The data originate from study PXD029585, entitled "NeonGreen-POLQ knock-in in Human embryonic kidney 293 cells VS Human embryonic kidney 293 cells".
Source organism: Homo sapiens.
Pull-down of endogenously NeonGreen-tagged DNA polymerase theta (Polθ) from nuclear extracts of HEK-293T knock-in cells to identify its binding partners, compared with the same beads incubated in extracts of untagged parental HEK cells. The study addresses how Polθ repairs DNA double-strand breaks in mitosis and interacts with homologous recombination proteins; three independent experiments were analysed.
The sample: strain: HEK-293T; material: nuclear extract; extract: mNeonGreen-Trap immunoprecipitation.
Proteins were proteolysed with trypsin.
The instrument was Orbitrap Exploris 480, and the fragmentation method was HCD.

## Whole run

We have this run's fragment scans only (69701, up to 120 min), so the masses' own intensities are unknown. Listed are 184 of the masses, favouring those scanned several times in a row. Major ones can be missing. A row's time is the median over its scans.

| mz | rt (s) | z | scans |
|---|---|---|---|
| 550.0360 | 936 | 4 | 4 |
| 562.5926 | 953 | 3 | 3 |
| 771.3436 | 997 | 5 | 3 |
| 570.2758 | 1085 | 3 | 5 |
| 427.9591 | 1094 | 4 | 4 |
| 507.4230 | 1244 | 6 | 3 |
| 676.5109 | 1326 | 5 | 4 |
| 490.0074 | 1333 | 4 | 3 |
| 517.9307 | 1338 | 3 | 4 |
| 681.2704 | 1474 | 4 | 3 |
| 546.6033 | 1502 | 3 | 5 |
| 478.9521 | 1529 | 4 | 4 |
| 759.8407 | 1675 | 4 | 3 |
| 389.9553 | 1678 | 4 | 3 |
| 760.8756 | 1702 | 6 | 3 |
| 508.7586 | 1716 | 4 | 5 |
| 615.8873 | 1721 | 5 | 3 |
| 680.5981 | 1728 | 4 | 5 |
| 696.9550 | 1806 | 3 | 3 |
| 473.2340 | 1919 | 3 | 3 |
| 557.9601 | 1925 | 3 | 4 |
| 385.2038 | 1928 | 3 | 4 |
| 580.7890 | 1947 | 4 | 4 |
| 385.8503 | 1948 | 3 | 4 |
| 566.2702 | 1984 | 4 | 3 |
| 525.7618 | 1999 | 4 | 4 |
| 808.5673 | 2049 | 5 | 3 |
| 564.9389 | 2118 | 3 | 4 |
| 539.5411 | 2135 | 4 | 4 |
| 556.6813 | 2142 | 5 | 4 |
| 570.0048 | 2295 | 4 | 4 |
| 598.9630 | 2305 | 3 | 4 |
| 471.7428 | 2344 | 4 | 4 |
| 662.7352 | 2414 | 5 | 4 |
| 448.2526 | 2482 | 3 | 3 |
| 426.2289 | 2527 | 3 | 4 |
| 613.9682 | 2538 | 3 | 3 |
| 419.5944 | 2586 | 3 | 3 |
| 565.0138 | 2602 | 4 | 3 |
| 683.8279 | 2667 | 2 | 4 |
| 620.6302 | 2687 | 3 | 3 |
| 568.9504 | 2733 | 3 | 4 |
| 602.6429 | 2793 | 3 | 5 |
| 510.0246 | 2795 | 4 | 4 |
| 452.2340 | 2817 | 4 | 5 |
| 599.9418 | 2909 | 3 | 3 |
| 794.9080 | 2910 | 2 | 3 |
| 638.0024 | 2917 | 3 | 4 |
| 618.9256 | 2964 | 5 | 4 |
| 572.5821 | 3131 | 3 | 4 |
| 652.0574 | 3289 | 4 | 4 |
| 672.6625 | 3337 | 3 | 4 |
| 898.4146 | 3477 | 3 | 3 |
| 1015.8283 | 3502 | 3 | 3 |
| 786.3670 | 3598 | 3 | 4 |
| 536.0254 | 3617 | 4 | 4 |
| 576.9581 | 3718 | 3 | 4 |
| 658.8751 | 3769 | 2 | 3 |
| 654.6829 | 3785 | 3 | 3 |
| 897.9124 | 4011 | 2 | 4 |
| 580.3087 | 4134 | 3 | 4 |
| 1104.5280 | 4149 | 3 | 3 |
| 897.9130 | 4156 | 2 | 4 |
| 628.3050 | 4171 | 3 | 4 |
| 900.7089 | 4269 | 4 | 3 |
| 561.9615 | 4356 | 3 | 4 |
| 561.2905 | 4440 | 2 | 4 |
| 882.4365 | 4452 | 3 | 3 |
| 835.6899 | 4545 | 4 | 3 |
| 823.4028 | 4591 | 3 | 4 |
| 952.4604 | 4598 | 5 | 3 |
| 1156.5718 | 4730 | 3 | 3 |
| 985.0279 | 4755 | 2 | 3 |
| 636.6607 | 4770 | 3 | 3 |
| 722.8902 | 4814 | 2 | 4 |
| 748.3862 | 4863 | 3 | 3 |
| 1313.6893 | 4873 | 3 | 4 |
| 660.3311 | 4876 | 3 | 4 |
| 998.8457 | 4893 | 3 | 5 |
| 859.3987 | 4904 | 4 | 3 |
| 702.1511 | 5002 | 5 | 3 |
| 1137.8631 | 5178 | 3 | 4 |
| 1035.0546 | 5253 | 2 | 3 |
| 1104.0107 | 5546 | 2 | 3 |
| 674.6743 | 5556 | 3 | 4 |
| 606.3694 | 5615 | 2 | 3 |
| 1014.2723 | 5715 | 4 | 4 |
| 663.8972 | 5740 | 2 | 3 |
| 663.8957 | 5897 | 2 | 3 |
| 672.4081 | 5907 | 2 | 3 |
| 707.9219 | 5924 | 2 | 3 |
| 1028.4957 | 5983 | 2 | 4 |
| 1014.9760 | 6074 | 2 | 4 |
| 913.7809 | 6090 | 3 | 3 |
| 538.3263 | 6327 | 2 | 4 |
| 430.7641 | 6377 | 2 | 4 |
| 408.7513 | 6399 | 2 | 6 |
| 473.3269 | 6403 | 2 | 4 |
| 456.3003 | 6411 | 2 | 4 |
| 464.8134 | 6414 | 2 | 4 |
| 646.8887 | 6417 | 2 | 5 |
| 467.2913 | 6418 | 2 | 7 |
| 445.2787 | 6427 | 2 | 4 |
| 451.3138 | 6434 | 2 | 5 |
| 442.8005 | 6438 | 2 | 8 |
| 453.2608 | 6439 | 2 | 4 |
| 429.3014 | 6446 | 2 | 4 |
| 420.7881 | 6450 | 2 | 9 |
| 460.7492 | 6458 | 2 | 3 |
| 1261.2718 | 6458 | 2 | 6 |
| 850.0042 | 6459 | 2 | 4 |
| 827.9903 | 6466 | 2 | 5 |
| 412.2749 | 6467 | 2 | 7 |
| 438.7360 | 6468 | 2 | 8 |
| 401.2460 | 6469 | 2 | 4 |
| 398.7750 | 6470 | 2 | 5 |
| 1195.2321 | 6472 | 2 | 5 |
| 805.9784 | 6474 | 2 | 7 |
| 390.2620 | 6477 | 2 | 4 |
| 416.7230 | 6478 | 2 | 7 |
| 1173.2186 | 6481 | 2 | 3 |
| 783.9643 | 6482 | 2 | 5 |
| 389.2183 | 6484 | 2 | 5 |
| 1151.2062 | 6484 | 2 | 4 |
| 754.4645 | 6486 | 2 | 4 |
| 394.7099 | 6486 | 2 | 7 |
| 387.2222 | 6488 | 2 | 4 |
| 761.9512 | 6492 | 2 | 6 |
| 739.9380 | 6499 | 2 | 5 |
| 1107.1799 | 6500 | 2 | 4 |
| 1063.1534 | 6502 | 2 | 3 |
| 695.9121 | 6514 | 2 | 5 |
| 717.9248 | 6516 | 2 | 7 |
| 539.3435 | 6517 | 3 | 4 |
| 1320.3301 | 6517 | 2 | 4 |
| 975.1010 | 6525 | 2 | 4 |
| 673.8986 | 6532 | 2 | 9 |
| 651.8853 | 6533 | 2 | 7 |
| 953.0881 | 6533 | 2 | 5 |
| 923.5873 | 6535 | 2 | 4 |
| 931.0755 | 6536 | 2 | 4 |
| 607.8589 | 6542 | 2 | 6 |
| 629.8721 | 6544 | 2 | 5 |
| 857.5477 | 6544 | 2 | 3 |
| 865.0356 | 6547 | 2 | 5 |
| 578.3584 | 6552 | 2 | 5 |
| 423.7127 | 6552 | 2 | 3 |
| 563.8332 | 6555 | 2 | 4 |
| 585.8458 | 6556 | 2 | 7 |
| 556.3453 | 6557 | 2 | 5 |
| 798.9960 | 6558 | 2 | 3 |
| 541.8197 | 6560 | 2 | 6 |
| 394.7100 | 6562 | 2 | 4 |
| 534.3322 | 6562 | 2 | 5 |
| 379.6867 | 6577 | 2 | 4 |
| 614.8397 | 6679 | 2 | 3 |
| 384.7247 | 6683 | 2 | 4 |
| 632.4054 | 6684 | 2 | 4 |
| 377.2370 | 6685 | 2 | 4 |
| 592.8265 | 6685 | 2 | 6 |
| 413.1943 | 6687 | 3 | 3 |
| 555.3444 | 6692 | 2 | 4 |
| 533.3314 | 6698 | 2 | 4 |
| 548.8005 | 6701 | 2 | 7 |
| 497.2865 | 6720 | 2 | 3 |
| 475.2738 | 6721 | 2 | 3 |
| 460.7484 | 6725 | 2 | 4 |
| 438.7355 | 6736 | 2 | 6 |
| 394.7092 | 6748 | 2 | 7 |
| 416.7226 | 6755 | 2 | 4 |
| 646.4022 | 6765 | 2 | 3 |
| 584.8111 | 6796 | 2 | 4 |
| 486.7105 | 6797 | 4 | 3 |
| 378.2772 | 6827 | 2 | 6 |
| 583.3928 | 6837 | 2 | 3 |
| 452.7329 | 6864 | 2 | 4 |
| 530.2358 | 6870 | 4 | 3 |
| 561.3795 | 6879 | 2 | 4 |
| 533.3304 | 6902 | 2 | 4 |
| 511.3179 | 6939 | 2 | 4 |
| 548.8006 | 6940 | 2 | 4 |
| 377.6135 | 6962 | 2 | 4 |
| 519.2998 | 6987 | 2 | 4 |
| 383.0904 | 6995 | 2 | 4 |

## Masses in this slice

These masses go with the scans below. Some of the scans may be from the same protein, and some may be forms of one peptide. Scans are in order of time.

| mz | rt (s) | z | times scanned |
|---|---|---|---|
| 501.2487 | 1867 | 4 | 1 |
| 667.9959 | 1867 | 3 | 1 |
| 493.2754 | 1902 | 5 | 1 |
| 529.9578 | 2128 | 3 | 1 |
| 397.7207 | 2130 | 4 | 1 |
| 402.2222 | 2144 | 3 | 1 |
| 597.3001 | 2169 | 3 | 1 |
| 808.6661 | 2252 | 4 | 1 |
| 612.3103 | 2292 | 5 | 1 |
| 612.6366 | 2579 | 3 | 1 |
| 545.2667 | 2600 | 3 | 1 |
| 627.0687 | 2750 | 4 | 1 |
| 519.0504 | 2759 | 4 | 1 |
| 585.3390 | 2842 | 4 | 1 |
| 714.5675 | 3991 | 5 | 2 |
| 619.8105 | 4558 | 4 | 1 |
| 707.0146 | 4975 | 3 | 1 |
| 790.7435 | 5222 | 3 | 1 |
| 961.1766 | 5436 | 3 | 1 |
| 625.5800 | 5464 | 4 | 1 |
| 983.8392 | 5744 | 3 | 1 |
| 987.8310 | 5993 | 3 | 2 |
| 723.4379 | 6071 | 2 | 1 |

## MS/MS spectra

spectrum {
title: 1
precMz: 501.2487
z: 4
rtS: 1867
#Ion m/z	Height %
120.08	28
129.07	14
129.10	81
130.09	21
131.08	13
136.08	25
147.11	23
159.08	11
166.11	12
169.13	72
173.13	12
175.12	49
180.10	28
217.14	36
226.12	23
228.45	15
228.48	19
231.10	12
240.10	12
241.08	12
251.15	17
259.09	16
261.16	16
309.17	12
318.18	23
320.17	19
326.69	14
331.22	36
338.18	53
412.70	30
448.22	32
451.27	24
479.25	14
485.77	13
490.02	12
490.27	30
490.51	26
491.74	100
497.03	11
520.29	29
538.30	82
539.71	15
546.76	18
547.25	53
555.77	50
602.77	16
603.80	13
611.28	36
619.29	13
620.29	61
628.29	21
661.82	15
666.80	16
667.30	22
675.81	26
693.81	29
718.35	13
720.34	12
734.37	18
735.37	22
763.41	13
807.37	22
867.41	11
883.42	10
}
Proposed peptide: SLHLSPQEQSASYQDRR
Estimated confidence: almost certain
Not ruled out: n/a
Fragment assignments: 175.12 y1; 331.22 y2; 166.11 y2++; 412.70 y6++; 448.22 y7++; 491.74 y8++; 555.77 y9++; 620.29 y10++; 338.18 b3; 451.27 b4; 538.30 b5; 318.18 b6++; 763.41 b7; 720.34 y5-NH3; 807.37 y6-NH3; 546.76 y9-H2O++; 547.25 y9-NH3++; 611.28 y10-H2O++; 675.81 y11-NH3++; 320.17 b3-H2O; 520.29 b5-H2O; 309.17 b6-H2O++; 173.13 a2; 131.08 internal SA-CO; 159.08 internal SA; 226.12 internal PQ; 251.15 internal LH; 136.08 imm. Y

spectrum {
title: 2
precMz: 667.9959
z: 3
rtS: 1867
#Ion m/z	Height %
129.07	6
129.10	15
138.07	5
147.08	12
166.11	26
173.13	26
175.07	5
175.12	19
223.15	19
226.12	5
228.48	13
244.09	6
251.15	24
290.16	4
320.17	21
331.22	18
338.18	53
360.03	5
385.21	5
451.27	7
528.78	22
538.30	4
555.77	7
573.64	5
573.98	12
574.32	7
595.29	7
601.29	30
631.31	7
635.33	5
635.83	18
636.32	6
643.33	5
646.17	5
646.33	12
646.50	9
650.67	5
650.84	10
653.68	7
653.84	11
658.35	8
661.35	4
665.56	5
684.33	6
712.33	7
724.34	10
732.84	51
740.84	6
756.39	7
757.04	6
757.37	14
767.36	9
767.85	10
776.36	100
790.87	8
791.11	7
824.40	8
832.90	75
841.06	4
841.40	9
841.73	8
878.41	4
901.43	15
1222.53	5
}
The same neutral mass as scan 1, at another charge and at about the same time. The peaks in common include that scan's b3, b4, b5, y1, y2, y2++ and y9++.
Proposed peptide: SLHLSPQEQSASYQDRR
Estimated confidence: almost certain
Not ruled out: n/a
Fragment assignments: 175.12 y1; 331.22 y2; 166.11 y2++; 824.40 y6; 555.77 y9++; 732.84 y12++; 776.36 y13++; 832.90 y14++; 901.43 y15++; 601.29 y15+++; 338.18 b3; 451.27 b4; 538.30 b5; 878.41 y7-NH3; 724.34 y12-NH3++; 767.36 y13-H2O++; 767.85 y13-NH3++; 320.17 b3-H2O; 173.13 a2; 223.15 internal LH-CO; 226.12 internal PQ; 244.09 internal QD; 251.15 internal LH

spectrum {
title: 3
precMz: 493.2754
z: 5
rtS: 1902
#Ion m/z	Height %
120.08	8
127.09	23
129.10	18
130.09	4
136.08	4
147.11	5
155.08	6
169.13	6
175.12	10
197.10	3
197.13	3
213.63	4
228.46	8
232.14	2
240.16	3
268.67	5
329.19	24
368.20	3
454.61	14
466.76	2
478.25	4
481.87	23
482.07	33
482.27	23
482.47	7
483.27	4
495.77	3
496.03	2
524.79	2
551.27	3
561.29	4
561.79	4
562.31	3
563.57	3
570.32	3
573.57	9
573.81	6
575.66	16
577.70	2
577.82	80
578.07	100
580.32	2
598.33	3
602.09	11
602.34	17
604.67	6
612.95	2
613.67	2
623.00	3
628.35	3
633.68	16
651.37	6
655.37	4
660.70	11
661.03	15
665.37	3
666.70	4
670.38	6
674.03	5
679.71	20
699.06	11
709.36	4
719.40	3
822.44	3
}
Proposed peptide: GPGRPVSSPHELRRPVSGLGPPGR
Estimated confidence: almost certain
Not ruled out: n/a
Fragment assignments: 175.12 y1; 232.14 y2; 329.19 y3; 213.63 y4++; 483.27 y5; 454.61 y13+++; 575.66 y16+++; 604.67 y17+++; 633.68 y18+++; 666.70 y19+++; 699.06 y20+++; 481.87 y23^5; 155.08 b2; 368.20 b4; 551.27 b11++; 623.00 b18+++; 660.70 b19+++; 679.71 b20+++; 822.44 y9-NH3; 127.09 a2; 482.07 y23^5 13C; 482.27 y23^5 13C2; 482.47 y23^5 13C3; 661.03 b19+++ 13C

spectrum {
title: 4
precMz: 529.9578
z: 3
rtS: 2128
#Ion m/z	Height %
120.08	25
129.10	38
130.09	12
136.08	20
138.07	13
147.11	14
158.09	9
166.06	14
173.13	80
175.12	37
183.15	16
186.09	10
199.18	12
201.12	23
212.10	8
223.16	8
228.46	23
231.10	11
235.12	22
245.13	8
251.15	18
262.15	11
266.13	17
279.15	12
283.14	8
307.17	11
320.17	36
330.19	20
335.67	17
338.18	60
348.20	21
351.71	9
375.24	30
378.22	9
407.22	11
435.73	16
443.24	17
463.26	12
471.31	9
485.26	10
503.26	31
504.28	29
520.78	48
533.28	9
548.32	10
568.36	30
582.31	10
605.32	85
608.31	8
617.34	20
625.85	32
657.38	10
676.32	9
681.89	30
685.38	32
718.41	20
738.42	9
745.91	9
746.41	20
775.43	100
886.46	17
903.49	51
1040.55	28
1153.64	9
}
Proposed peptide: SLHPIHQGITELSR
Estimated confidence: almost certain
Not ruled out: n/a
Fragment assignments: 175.12 y1; 262.15 y2; 375.24 y3; 504.28 y4; 605.32 y5; 718.41 y6; 775.43 y7; 903.49 y8; 1040.55 y9; 520.78 y9++; 1153.64 y10; 625.85 y11++; 463.26 y12+++; 201.12 b2; 338.18 b3; 548.32 b5; 685.38 b6; 435.73 b8++; 158.09 y1-NH3; 245.13 y2-NH3; 886.46 y8-NH3; 443.24 y8-H2O++; 617.34 y11-NH3++; 320.17 b3-H2O; 173.13 a2; 657.38 a6; 186.09 internal QG; 223.16 internal LH-CO; 231.10 internal TE; 235.12 internal HP; 251.15 internal LH; 266.13 internal HQ; 348.20 internal LHP; 485.26 internal HPIH

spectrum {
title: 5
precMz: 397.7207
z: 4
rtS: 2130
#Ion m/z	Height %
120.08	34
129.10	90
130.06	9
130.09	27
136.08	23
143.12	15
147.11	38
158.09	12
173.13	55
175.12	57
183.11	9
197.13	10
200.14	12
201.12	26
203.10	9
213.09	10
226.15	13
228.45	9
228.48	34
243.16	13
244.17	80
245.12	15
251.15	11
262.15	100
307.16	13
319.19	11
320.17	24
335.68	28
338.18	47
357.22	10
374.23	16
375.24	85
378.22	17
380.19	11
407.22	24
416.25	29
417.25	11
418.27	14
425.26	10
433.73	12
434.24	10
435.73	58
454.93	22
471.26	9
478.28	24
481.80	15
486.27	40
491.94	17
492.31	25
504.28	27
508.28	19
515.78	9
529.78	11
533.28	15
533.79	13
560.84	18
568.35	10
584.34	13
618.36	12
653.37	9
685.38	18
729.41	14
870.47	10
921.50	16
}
Same neutral mass as scan 4, at another charge and at about the same time. Recurring here: that scan's b2, b3, b6, b8++, y1, y2, y3 and y4.
Proposed peptide: SLHPIHQGITELSR
Estimated confidence: almost certain
Not ruled out: n/a
Fragment assignments: 175.12 y1; 262.15 y2; 375.24 y3; 504.28 y4; 201.12 b2; 338.18 b3; 685.38 b6; 407.22 b7++; 870.47 b8; 435.73 b8++; 158.09 y1-NH3; 245.12 y2-NH3; 357.22 y3-H2O; 486.27 y4-H2O; 183.11 b2-H2O; 320.17 b3-H2O; 533.79 b10-H2O++; 173.13 a2; 251.15 internal LH; 533.28 internal PIHQG

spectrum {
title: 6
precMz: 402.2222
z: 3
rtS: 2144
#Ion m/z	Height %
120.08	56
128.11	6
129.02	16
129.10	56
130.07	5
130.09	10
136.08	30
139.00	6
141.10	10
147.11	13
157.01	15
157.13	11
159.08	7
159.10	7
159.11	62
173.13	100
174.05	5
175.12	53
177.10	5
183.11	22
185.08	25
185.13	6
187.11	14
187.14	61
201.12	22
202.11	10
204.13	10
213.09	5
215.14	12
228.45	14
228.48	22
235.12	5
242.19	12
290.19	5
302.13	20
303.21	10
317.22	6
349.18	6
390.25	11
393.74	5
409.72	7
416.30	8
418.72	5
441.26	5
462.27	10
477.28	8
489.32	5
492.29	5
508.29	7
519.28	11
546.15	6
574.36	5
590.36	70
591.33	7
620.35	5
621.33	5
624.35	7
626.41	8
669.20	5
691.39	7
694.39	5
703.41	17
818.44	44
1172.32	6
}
Proposed peptide: SISVDLAESKR
Estimated confidence: almost certain
Not ruled out: n/a
Fragment assignments: 175.12 y1; 303.21 y2; 390.25 y3; 519.28 y4; 703.41 y6; 818.44 y7; 409.72 y7++; 201.12 b2; 183.11 b2-H2O; 173.13 a2; 302.13 internal SVD

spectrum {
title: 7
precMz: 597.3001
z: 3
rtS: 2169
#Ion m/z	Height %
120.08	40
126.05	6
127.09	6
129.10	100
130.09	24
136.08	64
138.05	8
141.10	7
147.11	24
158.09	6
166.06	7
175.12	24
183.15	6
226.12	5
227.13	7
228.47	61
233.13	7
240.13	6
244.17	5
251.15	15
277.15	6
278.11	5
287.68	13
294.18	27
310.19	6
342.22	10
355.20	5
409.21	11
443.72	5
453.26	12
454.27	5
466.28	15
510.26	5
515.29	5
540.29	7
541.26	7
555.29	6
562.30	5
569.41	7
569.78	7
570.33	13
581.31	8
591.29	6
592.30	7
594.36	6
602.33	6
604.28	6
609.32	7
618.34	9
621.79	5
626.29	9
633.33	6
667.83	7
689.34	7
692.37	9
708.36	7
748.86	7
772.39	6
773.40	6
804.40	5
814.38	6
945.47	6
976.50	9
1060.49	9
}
Proposed peptide: RGKPYQSSNYSIDFK
Estimated confidence: almost certain
Not ruled out: n/a
Fragment assignments: 147.11 y1; 294.18 y2; 409.21 y3; 609.32 y5; 772.39 y6; 443.72 y7++; 1060.49 y9; 342.22 b3; 602.33 b5; 591.29 b10++; 748.86 b13++; 129.10 y1-H2O; 130.09 y1-NH3; 277.15 y2-NH3; 592.30 y5-NH3; 626.29 b11-NH3++; 120.08 imm. F; 136.08 imm. Y

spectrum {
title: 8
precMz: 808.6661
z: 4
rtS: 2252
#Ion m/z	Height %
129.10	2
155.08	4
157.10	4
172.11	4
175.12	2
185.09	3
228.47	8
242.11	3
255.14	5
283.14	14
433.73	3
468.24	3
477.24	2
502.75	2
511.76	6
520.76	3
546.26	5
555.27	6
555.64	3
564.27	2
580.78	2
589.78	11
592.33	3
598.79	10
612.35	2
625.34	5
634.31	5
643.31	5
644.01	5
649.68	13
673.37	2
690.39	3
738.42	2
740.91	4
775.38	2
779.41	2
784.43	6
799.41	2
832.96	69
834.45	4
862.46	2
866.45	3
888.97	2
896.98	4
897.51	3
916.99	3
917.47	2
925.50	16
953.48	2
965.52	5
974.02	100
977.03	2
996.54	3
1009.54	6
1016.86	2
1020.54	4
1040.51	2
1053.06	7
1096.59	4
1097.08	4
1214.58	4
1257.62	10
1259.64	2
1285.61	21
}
Proposed peptide: SPGVRQPGSSSSSAPGQPSTGVARPTVSSGPVPR
Estimated confidence: almost certain
Not ruled out: n/a
Fragment assignments: 175.12 y1; 612.35 y6; 996.54 y10; 690.39 y14++; 740.91 y15++; 784.43 y16++; 832.96 y17++; 555.64 y17+++; 896.98 y18++; 925.50 y19++; 974.02 y20++; 649.68 y20+++; 1009.54 y21++; 673.37 y21+++; 1053.06 y22++; 185.09 b2; 242.11 b3; 625.34 b6; 779.41 b8; 866.45 b9; 433.73 b9++; 953.48 b10; 477.24 b10++; 1040.51 b11; 520.76 b11++; 564.27 b12++; 1214.58 b13; 1285.61 b14; 643.31 b14++; 255.14 y2-NH3; 916.99 y19-NH3++; 965.52 y20-NH3++; 468.24 b10-H2O++; 511.76 b11-H2O++; 555.27 b12-H2O++; 598.79 b13-H2O++; 634.31 b14-H2O++; 157.10 a2; 1257.62 a14; 155.08 internal PG; 283.14 internal QPG

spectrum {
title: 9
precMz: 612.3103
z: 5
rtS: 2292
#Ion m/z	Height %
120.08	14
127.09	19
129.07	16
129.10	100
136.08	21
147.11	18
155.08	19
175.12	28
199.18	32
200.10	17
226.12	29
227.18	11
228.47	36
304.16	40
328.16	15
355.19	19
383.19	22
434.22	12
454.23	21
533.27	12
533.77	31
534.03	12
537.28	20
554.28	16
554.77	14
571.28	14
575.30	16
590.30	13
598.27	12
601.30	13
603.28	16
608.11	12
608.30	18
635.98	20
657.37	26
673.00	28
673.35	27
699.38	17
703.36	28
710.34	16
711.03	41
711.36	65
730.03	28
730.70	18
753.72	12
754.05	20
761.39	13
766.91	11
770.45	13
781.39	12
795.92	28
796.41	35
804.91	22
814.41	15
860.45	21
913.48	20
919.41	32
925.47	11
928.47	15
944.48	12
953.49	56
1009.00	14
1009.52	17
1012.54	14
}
Proposed peptide: EGTLAQQAAGPQGEEALEKHVVDKHASEK
Estimated confidence: almost certain
Not ruled out: n/a
Fragment assignments: 147.11 y1; 434.22 y4; 571.28 y5; 699.38 y6; 814.41 y7; 913.48 y8; 1012.54 y9; 575.30 y10++; 860.45 y15++; 953.49 y17++; 635.98 y17+++; 711.03 y19+++; 730.03 y20+++; 753.72 y21+++; 129.10 y1-H2O; 944.48 y17-H2O++; 1009.00 y18-NH3++; 383.19 b4-H2O; 454.23 b5-H2O; 710.34 b7-H2O; 781.39 b8-H2O; 200.10 internal AAG; 226.12 internal AGP; 328.16 internal AQQ; 711.36 y19+++ 13C; 754.05 y21+++ 13C

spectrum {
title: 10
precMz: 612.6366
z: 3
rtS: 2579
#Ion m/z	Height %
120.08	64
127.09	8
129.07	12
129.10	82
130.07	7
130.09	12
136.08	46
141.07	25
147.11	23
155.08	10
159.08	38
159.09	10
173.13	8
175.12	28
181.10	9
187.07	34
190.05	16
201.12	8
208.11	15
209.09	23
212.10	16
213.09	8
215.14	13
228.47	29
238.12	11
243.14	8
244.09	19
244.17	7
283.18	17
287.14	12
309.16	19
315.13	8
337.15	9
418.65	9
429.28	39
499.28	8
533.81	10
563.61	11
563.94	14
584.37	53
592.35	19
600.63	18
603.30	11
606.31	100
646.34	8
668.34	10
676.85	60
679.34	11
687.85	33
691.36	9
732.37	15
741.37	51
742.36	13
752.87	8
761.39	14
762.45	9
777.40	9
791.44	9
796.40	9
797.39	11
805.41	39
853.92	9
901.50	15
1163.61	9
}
Proposed peptide: GEGAFPNGTDQGIYPGKK
Estimated confidence: almost certain
Not ruled out: n/a
Fragment assignments: 147.11 y1; 429.28 y4; 592.35 y5; 762.45 y7; 1163.61 y11; 687.85 y13++; 761.39 y14++; 187.07 b2; 244.09 b3; 315.13 b4; 129.10 y1-H2O; 130.09 y1-NH3; 679.34 y13-NH3++; 752.87 y14-NH3++; 159.08 a2; 287.14 a4; 283.18 internal PGK; 120.08 imm. F; 136.08 imm. Y

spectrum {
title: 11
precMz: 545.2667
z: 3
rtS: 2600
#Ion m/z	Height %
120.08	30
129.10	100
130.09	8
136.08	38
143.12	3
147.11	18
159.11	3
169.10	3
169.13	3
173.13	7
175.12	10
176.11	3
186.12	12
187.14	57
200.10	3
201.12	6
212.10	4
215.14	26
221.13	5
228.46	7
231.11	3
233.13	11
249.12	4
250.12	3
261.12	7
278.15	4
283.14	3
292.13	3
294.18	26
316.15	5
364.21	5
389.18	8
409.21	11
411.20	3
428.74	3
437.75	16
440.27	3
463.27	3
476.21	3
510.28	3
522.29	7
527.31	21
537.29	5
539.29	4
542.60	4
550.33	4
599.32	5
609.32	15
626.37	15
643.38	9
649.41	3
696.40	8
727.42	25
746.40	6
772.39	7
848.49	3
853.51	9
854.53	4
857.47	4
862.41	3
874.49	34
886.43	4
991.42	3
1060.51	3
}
Against scan 7, the neutral mass is about 156.10 Da lighter. The peaks in common include scan 7's y1, y2, y3, y5 and y6. Moved by the same mass: that scan's b3 to 186.12 (b2 here).
Proposed peptide: GKPYQSSNYSIDFK
Estimated confidence: almost certain
Not ruled out: n/a
Fragment assignments: 147.11 y1; 294.18 y2; 409.21 y3; 522.29 y4; 609.32 y5; 772.39 y6; 886.43 y7; 186.12 b2; 862.41 b8; 129.10 y1-H2O; 130.09 y1-NH3; 169.10 b2-NH3; 316.15 internal SID; 389.18 internal PYQ; 476.21 internal PYQS; 120.08 imm. F; 136.08 imm. Y

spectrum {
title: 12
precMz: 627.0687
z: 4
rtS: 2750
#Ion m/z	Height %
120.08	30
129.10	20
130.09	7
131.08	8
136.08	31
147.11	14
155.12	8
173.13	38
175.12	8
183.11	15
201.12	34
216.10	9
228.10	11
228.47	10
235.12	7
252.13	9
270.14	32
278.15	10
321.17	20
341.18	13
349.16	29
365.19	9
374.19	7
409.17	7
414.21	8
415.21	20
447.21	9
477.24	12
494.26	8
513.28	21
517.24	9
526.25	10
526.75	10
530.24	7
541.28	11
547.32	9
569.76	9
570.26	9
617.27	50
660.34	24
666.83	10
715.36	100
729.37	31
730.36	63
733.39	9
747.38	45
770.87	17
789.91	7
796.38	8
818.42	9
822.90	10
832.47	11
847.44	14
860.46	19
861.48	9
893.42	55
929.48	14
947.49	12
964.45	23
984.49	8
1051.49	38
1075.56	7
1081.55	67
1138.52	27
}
Proposed peptide: RQEVFSLSQPGGHPHNWTAISR as its M+1 isotope
Estimated confidence: highly likely
Not ruled out: n/a
Fragment assignments: 175.12 y1; 547.32 y5; 733.39 y6; 847.44 y7; 984.49 y8; 1081.55 y9; 541.28 y9++; 666.83 y12++; 715.36 y13++; 477.24 y13+++; 822.90 y15++; 414.21 b3; 513.28 b4; 660.34 b5; 747.38 b6; 374.19 b6++; 860.46 b7; 947.49 b8; 1075.56 b9; 770.87 y14-NH3++; 729.37 b6-H2O; 730.36 b6-NH3; 365.19 b6-H2O++; 929.48 b8-H2O; 832.47 a7; 173.13 internal SL-CO; 183.11 internal SL-H2O; 201.12 internal SL; 216.10 internal SQ; 235.12 internal HP; 349.16 internal PHN; 120.08 imm. F

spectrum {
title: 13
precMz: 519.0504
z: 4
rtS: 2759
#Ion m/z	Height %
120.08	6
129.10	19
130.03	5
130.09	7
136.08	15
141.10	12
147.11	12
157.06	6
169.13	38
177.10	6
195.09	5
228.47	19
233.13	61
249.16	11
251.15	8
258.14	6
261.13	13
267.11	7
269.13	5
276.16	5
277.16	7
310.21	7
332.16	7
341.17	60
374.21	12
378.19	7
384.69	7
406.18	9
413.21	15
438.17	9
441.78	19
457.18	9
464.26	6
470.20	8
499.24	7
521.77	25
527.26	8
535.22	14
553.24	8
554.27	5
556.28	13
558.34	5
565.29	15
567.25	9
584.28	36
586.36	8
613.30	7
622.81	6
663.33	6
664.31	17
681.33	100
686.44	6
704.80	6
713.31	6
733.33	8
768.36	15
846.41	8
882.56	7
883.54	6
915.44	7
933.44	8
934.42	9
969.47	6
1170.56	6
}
Proposed peptide: LEHIDGVNLTVPVKAPSRK
Estimated confidence: about even
Not ruled out: n/a
Fragment assignments: 147.11 y1; 558.34 y5; 686.44 y6; 882.56 y8; 441.78 y8++; 129.10 y1-H2O; 130.09 y1-NH3

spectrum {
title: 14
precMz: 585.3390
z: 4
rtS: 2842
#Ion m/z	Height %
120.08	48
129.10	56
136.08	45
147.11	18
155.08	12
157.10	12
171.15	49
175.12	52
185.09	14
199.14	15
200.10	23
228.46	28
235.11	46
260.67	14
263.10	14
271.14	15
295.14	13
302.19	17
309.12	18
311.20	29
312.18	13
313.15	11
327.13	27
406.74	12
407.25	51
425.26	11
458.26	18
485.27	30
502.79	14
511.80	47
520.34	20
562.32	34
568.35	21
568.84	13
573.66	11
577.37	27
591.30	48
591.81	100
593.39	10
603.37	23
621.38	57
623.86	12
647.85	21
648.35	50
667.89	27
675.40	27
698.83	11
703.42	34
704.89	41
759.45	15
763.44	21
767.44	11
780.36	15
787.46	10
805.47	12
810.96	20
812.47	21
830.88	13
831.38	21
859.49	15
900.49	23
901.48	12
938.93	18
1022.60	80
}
Proposed peptide: RLHLTPSQAAQLPLHLHLHR
Estimated confidence: almost certain
Not ruled out: n/a
Fragment assignments: 175.12 y1; 312.18 y2; 425.26 y3; 562.32 y4; 675.40 y5; 812.47 y6; 406.74 y6++; 1022.60 y8; 511.80 y8++; 568.35 y9++; 667.89 y11++; 703.42 y12++; 767.44 y13++; 810.96 y14++; 859.49 y15++; 407.25 b3; 520.34 b4; 260.67 b4++; 621.38 b5; 311.20 b5++; 805.47 b7; 502.79 b9++; 623.86 y10-NH3++; 603.37 b5-H2O; 302.19 b5-H2O++; 787.46 b7-H2O; 458.26 b8-H2O++; 593.39 a5; 157.10 internal PS-CO; 185.09 internal PS; 200.10 internal QA; 271.14 internal QAA; 295.14 internal PSQ-H2O; 313.15 internal PSQ

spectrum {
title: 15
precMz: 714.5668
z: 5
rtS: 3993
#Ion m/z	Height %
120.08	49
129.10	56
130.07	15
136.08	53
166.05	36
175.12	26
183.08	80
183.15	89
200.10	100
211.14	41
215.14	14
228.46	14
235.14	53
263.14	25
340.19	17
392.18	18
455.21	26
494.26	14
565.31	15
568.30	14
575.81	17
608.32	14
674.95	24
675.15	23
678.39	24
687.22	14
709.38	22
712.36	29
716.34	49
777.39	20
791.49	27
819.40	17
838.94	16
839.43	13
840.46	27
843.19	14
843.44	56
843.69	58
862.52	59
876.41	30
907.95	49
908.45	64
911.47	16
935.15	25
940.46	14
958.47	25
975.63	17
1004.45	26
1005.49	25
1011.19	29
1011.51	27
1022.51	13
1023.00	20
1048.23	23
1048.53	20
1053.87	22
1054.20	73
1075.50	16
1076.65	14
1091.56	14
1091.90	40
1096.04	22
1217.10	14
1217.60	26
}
Proposed peptide: not identified

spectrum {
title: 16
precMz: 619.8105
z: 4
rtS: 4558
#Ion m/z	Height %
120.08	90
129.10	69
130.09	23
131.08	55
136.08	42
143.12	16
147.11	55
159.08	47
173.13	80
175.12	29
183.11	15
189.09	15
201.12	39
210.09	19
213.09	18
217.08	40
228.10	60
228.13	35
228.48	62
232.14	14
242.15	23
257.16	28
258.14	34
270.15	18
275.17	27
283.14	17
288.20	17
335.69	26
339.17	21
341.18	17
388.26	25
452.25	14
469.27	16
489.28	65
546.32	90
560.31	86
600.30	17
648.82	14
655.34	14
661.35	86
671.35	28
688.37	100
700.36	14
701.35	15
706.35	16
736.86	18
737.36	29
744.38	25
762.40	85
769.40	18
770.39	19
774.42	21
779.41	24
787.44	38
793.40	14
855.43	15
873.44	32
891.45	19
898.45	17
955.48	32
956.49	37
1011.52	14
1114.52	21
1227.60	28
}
Proposed peptide: ASSLSEELKHFADGLETDGTLQK
Estimated confidence: highly likely
Not ruled out: n/a
Fragment assignments: 147.11 y1; 275.17 y2; 388.26 y3; 546.32 y5; 661.35 y6; 762.40 y7; 891.45 y8; 744.38 y20+++; 159.08 b2; 736.86 b14++; 793.40 b15++; 129.10 y1-H2O; 130.09 y1-NH3; 257.16 y2-H2O; 258.14 y2-NH3; 873.44 y8-H2O; 228.10 b3-H2O; 341.18 b4-H2O; 131.08 a2; 120.08 imm. F; 737.36 b14++ 13C

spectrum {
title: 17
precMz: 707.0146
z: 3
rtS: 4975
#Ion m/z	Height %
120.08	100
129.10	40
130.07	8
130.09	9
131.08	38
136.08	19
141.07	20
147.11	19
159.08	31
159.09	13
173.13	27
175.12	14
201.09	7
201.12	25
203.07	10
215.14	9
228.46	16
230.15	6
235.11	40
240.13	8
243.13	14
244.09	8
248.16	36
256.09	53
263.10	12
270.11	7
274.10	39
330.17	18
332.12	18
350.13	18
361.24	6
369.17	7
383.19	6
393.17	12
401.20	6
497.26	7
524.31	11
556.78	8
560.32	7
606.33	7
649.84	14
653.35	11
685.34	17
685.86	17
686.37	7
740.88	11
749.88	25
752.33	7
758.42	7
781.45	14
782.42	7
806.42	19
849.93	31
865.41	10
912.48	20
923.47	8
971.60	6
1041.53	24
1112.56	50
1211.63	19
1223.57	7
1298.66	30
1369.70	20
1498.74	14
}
Proposed peptide: ASDFSLEASVAEMKEYITK
Estimated confidence: almost certain
Not ruled out: n/a
Fragment assignments: 147.11 y1; 248.16 y2; 361.24 y3; 524.31 y4; 653.35 y5; 781.45 y6; 912.48 y7; 1041.53 y8; 1112.56 y9; 556.78 y9++; 1211.63 y10; 606.33 y10++; 1298.66 y11; 649.84 y11++; 1369.70 y12; 1498.74 y13; 749.88 y13++; 806.42 y14++; 849.93 y15++; 923.47 y16++; 159.08 b2; 274.10 b3; 129.10 y1-H2O; 130.09 y1-NH3; 230.15 y2-H2O; 740.88 y13-H2O++; 141.07 b2-H2O; 256.09 b3-H2O; 131.08 a2; 173.13 internal SL-CO; 201.09 internal EA; 201.12 internal SL; 203.07 internal SD; 215.14 internal IT; 235.11 internal FS; 243.13 internal LE; 263.10 internal DF; 330.17 internal SLE; 332.12 internal SDF-H2O; 350.13 internal SDF; 401.20 internal SLEA; 120.08 imm. F; 136.08 imm. Y

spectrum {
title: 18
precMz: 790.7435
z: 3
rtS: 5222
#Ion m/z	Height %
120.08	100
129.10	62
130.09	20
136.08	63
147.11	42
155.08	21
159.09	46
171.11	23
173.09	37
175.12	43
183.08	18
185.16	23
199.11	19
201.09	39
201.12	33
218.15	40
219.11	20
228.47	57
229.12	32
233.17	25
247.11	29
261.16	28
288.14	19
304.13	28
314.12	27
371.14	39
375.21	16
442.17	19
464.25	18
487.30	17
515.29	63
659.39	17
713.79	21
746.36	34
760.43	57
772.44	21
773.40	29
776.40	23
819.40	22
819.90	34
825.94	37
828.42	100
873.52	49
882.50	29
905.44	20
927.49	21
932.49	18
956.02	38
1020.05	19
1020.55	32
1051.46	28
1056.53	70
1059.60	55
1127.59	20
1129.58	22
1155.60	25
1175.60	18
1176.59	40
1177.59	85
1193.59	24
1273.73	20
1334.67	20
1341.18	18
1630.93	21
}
Proposed peptide: EAMGAFIVFDVTRPATFEAVAK
Estimated confidence: highly likely
Not ruled out: n/a
Fragment assignments: 147.11 y1; 218.15 y2; 776.40 y14++; 825.94 y15++; 882.50 y16++; 956.02 y17++; 1020.05 y19++; 201.09 b2; 819.40 b8; 129.10 y1-H2O; 130.09 y1-NH3; 201.12 y2-NH3; 183.08 b2-H2O; 314.12 b3-H2O; 371.14 b4-H2O; 442.17 b5-H2O; 173.09 a2; 304.13 a3; 120.08 imm. F; 1020.55 y19++ 13C
Further peaks fit a co-eluting peptide: TRGSIPTDVEVLPTETEIHNEPFLTLWLTQVERK, 5+, precursor 790.62. Ions: 515.29 b5; 659.39 y5; 760.43 y6; 828.42 b8; 873.52 y7; 927.49 b9; 1056.53 b10; 1059.60 y8; 1155.60 b11; 1273.73 y10; 1630.93 y13

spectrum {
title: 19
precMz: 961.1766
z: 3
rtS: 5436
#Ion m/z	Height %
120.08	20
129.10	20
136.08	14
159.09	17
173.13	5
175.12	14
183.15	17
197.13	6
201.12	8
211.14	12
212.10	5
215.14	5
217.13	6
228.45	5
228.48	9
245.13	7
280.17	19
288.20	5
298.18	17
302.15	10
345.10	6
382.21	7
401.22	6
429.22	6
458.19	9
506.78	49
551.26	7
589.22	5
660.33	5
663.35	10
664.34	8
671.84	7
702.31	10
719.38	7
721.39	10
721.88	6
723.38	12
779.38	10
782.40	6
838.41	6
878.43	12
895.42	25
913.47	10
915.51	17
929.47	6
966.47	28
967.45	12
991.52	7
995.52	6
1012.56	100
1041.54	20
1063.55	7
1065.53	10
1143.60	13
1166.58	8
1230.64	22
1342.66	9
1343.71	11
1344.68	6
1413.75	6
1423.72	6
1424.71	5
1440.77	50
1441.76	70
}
Proposed peptide: KYSPPSPGVQPFGVPLSMPPVMAAALSR
Estimated confidence: highly likely
Not ruled out: n/a
Fragment assignments: 175.12 y1; 719.38 y7; 915.51 y9; 1012.56 y10; 506.78 y10++; 1143.60 y11; 1230.64 y12; 1343.71 y13; 1440.77 y14; 660.33 b6; 913.47 b9; 1041.54 b10; 1342.66 b13; 671.84 b13++; 1441.76 b14; 721.39 b14++; 245.13 y2-NH3; 401.22 y8-NH3++; 995.52 y10-NH3; 663.35 y13-H2O++; 1423.72 b14-H2O; 1424.71 b14-NH3; 1413.75 a14; 173.13 internal LS-CO; 183.15 internal PL-CO; 197.13 internal VP; 201.12 internal LS; 211.14 internal PL; 280.17 internal PLS-H2O; 298.18 internal PLS; 302.15 internal PFG; 382.21 internal PGVQ; 429.22 internal PLSM; 120.08 imm. F; 136.08 imm. Y

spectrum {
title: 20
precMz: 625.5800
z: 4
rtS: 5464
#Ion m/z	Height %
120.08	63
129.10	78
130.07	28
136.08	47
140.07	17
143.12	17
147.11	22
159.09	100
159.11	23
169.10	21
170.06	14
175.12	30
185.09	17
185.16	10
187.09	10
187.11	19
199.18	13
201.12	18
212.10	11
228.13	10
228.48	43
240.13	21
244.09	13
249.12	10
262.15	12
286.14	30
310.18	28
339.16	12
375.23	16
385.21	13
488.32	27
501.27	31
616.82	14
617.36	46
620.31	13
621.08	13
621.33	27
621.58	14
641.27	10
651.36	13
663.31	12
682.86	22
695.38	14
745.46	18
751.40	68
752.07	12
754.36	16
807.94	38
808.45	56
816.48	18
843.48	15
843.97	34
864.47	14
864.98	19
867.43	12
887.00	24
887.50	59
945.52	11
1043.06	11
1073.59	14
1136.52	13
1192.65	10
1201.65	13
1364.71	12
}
Proposed peptide: QTWDQLLLHYQQEAKEILSR
Estimated confidence: almost certain
Not ruled out: n/a
Fragment assignments: 175.12 y1; 262.15 y2; 375.23 y3; 488.32 y4; 617.36 y5; 745.46 y6; 816.48 y7; 1073.59 y9; 1201.65 y10; 1364.71 y11; 682.86 y11++; 751.40 y12++; 501.27 y12+++; 807.94 y13++; 864.47 y14++; 695.38 y17+++; 212.10 b2-H2O; 641.27 b5-H2O; 754.36 b6-H2O; 867.43 b7-H2O; 621.08 precursor-H2O++++; 621.33 precursor-NH3++++; 201.12 internal LS; 244.09 internal DQ; 136.08 imm. Y; 159.09 imm. W; 621.58 precursor-NH3++++ 13C; 864.98 y14++ 13C

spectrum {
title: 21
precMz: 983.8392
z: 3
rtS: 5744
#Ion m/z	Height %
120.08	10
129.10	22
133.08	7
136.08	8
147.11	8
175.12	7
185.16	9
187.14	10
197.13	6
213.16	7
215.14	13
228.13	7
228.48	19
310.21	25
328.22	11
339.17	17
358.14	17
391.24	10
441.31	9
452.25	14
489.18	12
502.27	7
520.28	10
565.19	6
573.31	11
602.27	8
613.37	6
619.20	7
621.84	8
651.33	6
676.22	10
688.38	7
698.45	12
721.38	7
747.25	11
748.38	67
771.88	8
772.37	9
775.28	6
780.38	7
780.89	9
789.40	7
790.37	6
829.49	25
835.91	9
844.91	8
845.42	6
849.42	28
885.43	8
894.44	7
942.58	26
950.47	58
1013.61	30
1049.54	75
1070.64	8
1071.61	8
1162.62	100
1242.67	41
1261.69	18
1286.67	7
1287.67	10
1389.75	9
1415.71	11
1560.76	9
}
Proposed peptide: none found

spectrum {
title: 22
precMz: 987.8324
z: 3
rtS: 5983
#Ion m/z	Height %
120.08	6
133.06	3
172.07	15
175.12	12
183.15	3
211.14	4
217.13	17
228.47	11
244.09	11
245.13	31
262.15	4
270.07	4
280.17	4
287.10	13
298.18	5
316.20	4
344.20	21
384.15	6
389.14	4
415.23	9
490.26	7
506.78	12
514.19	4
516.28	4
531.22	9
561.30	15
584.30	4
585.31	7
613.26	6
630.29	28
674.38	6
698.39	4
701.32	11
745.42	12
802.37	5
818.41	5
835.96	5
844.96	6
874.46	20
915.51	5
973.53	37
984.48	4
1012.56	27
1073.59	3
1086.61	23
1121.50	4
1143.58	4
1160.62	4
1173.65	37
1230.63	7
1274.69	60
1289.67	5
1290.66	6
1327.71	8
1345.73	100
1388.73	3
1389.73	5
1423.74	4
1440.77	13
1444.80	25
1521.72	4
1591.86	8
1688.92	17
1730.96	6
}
Relative to scan 19, this peptide measures about 79.97 Da heavier. Shared peaks include that scan's y1, y9, y10, y10++, y11, y12 and y14. Moved by the same mass: scan 19's b10 to 1121.50, b14 to 1521.72.
Proposed peptide: KY(ph)SPPSPGVQPFGVPLSMPPVMAAALSR
Estimated confidence: about even
Not ruled out: KYSPPS(ph)PGVQPFGVPLSMPPVMAAALSR - less likely; KYS(ph)PPSPGVQPFGVPLSMPPVMAAALSR - less likely
Too few site-determining ions to place the modification firmly.
Fragment assignments for the first candidate: 175.12 y1; 262.15 y2; 915.51 y9; 1012.56 y10; 506.78 y10++; 1143.58 y11; 1230.63 y12; 1440.77 y14; 1121.50 b10; 1521.72 b14; 245.13 y2-NH3; 1423.74 y14-NH3; 120.08 imm. F

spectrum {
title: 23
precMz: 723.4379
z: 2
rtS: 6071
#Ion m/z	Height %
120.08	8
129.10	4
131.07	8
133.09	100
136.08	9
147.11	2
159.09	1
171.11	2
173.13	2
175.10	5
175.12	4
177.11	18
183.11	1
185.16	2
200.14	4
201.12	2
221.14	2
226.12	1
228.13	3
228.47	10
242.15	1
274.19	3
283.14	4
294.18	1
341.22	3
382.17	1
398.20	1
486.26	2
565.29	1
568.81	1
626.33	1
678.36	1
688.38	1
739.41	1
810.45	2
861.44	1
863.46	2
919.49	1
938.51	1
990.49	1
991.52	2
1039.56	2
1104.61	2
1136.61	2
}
Proposed peptide: none found

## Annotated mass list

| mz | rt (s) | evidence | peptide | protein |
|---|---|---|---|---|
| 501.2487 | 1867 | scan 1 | SLHLSPQEQSASYQDRR | DSN1 |
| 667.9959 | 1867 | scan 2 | SLHLSPQEQSASYQDRR | DSN1 |
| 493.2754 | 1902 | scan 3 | GPGRPVSSPHELRRPVSGLGPPGR | SPTY2D1 |
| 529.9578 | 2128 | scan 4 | SLHPIHQGITELSR | DSN1 |
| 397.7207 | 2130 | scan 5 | SLHPIHQGITELSR | DSN1 |
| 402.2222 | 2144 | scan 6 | SISVDLAESKR | DSN1 |
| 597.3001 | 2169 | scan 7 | RGKPYQSSNYSIDFK | ZFP90 |
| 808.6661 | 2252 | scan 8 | SPGVRQPGSSSSSAPGQPSTGVARPTVSSGPVPR | SPTY2D1 |
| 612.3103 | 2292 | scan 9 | EGTLAQQAAGPQGEEALEKHVVDKHASEK | MAP7D2 |
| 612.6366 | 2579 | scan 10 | GEGAFPNGTDQGIYPGKK | ZFP90 |
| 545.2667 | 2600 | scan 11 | GKPYQSSNYSIDFK | ZFP90 |
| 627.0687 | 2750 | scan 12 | RQEVFSLSQPGGHPHNWTAISR as its M+1 isotope | NDC1 |
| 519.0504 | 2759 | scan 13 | LEHIDGVNLTVPVKAPSRK (uncertain) | RPUSD3, if the peptide is right |
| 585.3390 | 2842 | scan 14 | RLHLTPSQAAQLPLHLHLHR | RPUSD3 |
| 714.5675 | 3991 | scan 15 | no label | - |
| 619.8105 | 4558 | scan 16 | ASSLSEELKHFADGLETDGTLQK | DSN1 |
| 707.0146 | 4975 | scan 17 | ASDFSLEASVAEMKEYITK | DSN1 |
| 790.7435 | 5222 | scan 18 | EAMGAFIVFDVTRPATFEAVAK | RAB38 |
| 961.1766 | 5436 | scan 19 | KYSPPSPGVQPFGVPLSMPPVMAAALSR | KLF3 |
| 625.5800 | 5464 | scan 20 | QTWDQLLLHYQQEAKEILSR | DSN1 |
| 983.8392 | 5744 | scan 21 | no label | - |
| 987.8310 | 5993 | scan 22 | KY(ph)SPPSPGVQPFGVPLSMPPVMAAALSR (site uncertain) | KLF3 |
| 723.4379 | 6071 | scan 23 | no label | - |

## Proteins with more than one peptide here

- Scans 1, 2, 4, 5, 6, 16, 17 and 20: 6 peptides of Kinetochore-associated protein DSN1 homolog (DSN1, Q9H410). These scans cover residues 77-93, 109-133, 168-190, 199-217 and 223-242 of its 356 residues.
- Scans 3 and 8: 2 peptides of Protein SPT2 homolog (SPTY2D1, Q68D10). These scans cover residues 365-398 and 464-487 of its 685 residues.
- Scans 7, 10 and 11: 3 peptides of Zinc finger protein 90 homolog (ZFP90, Q8TF47). These scans cover residues 235-252 and 418-432 of its 636 residues.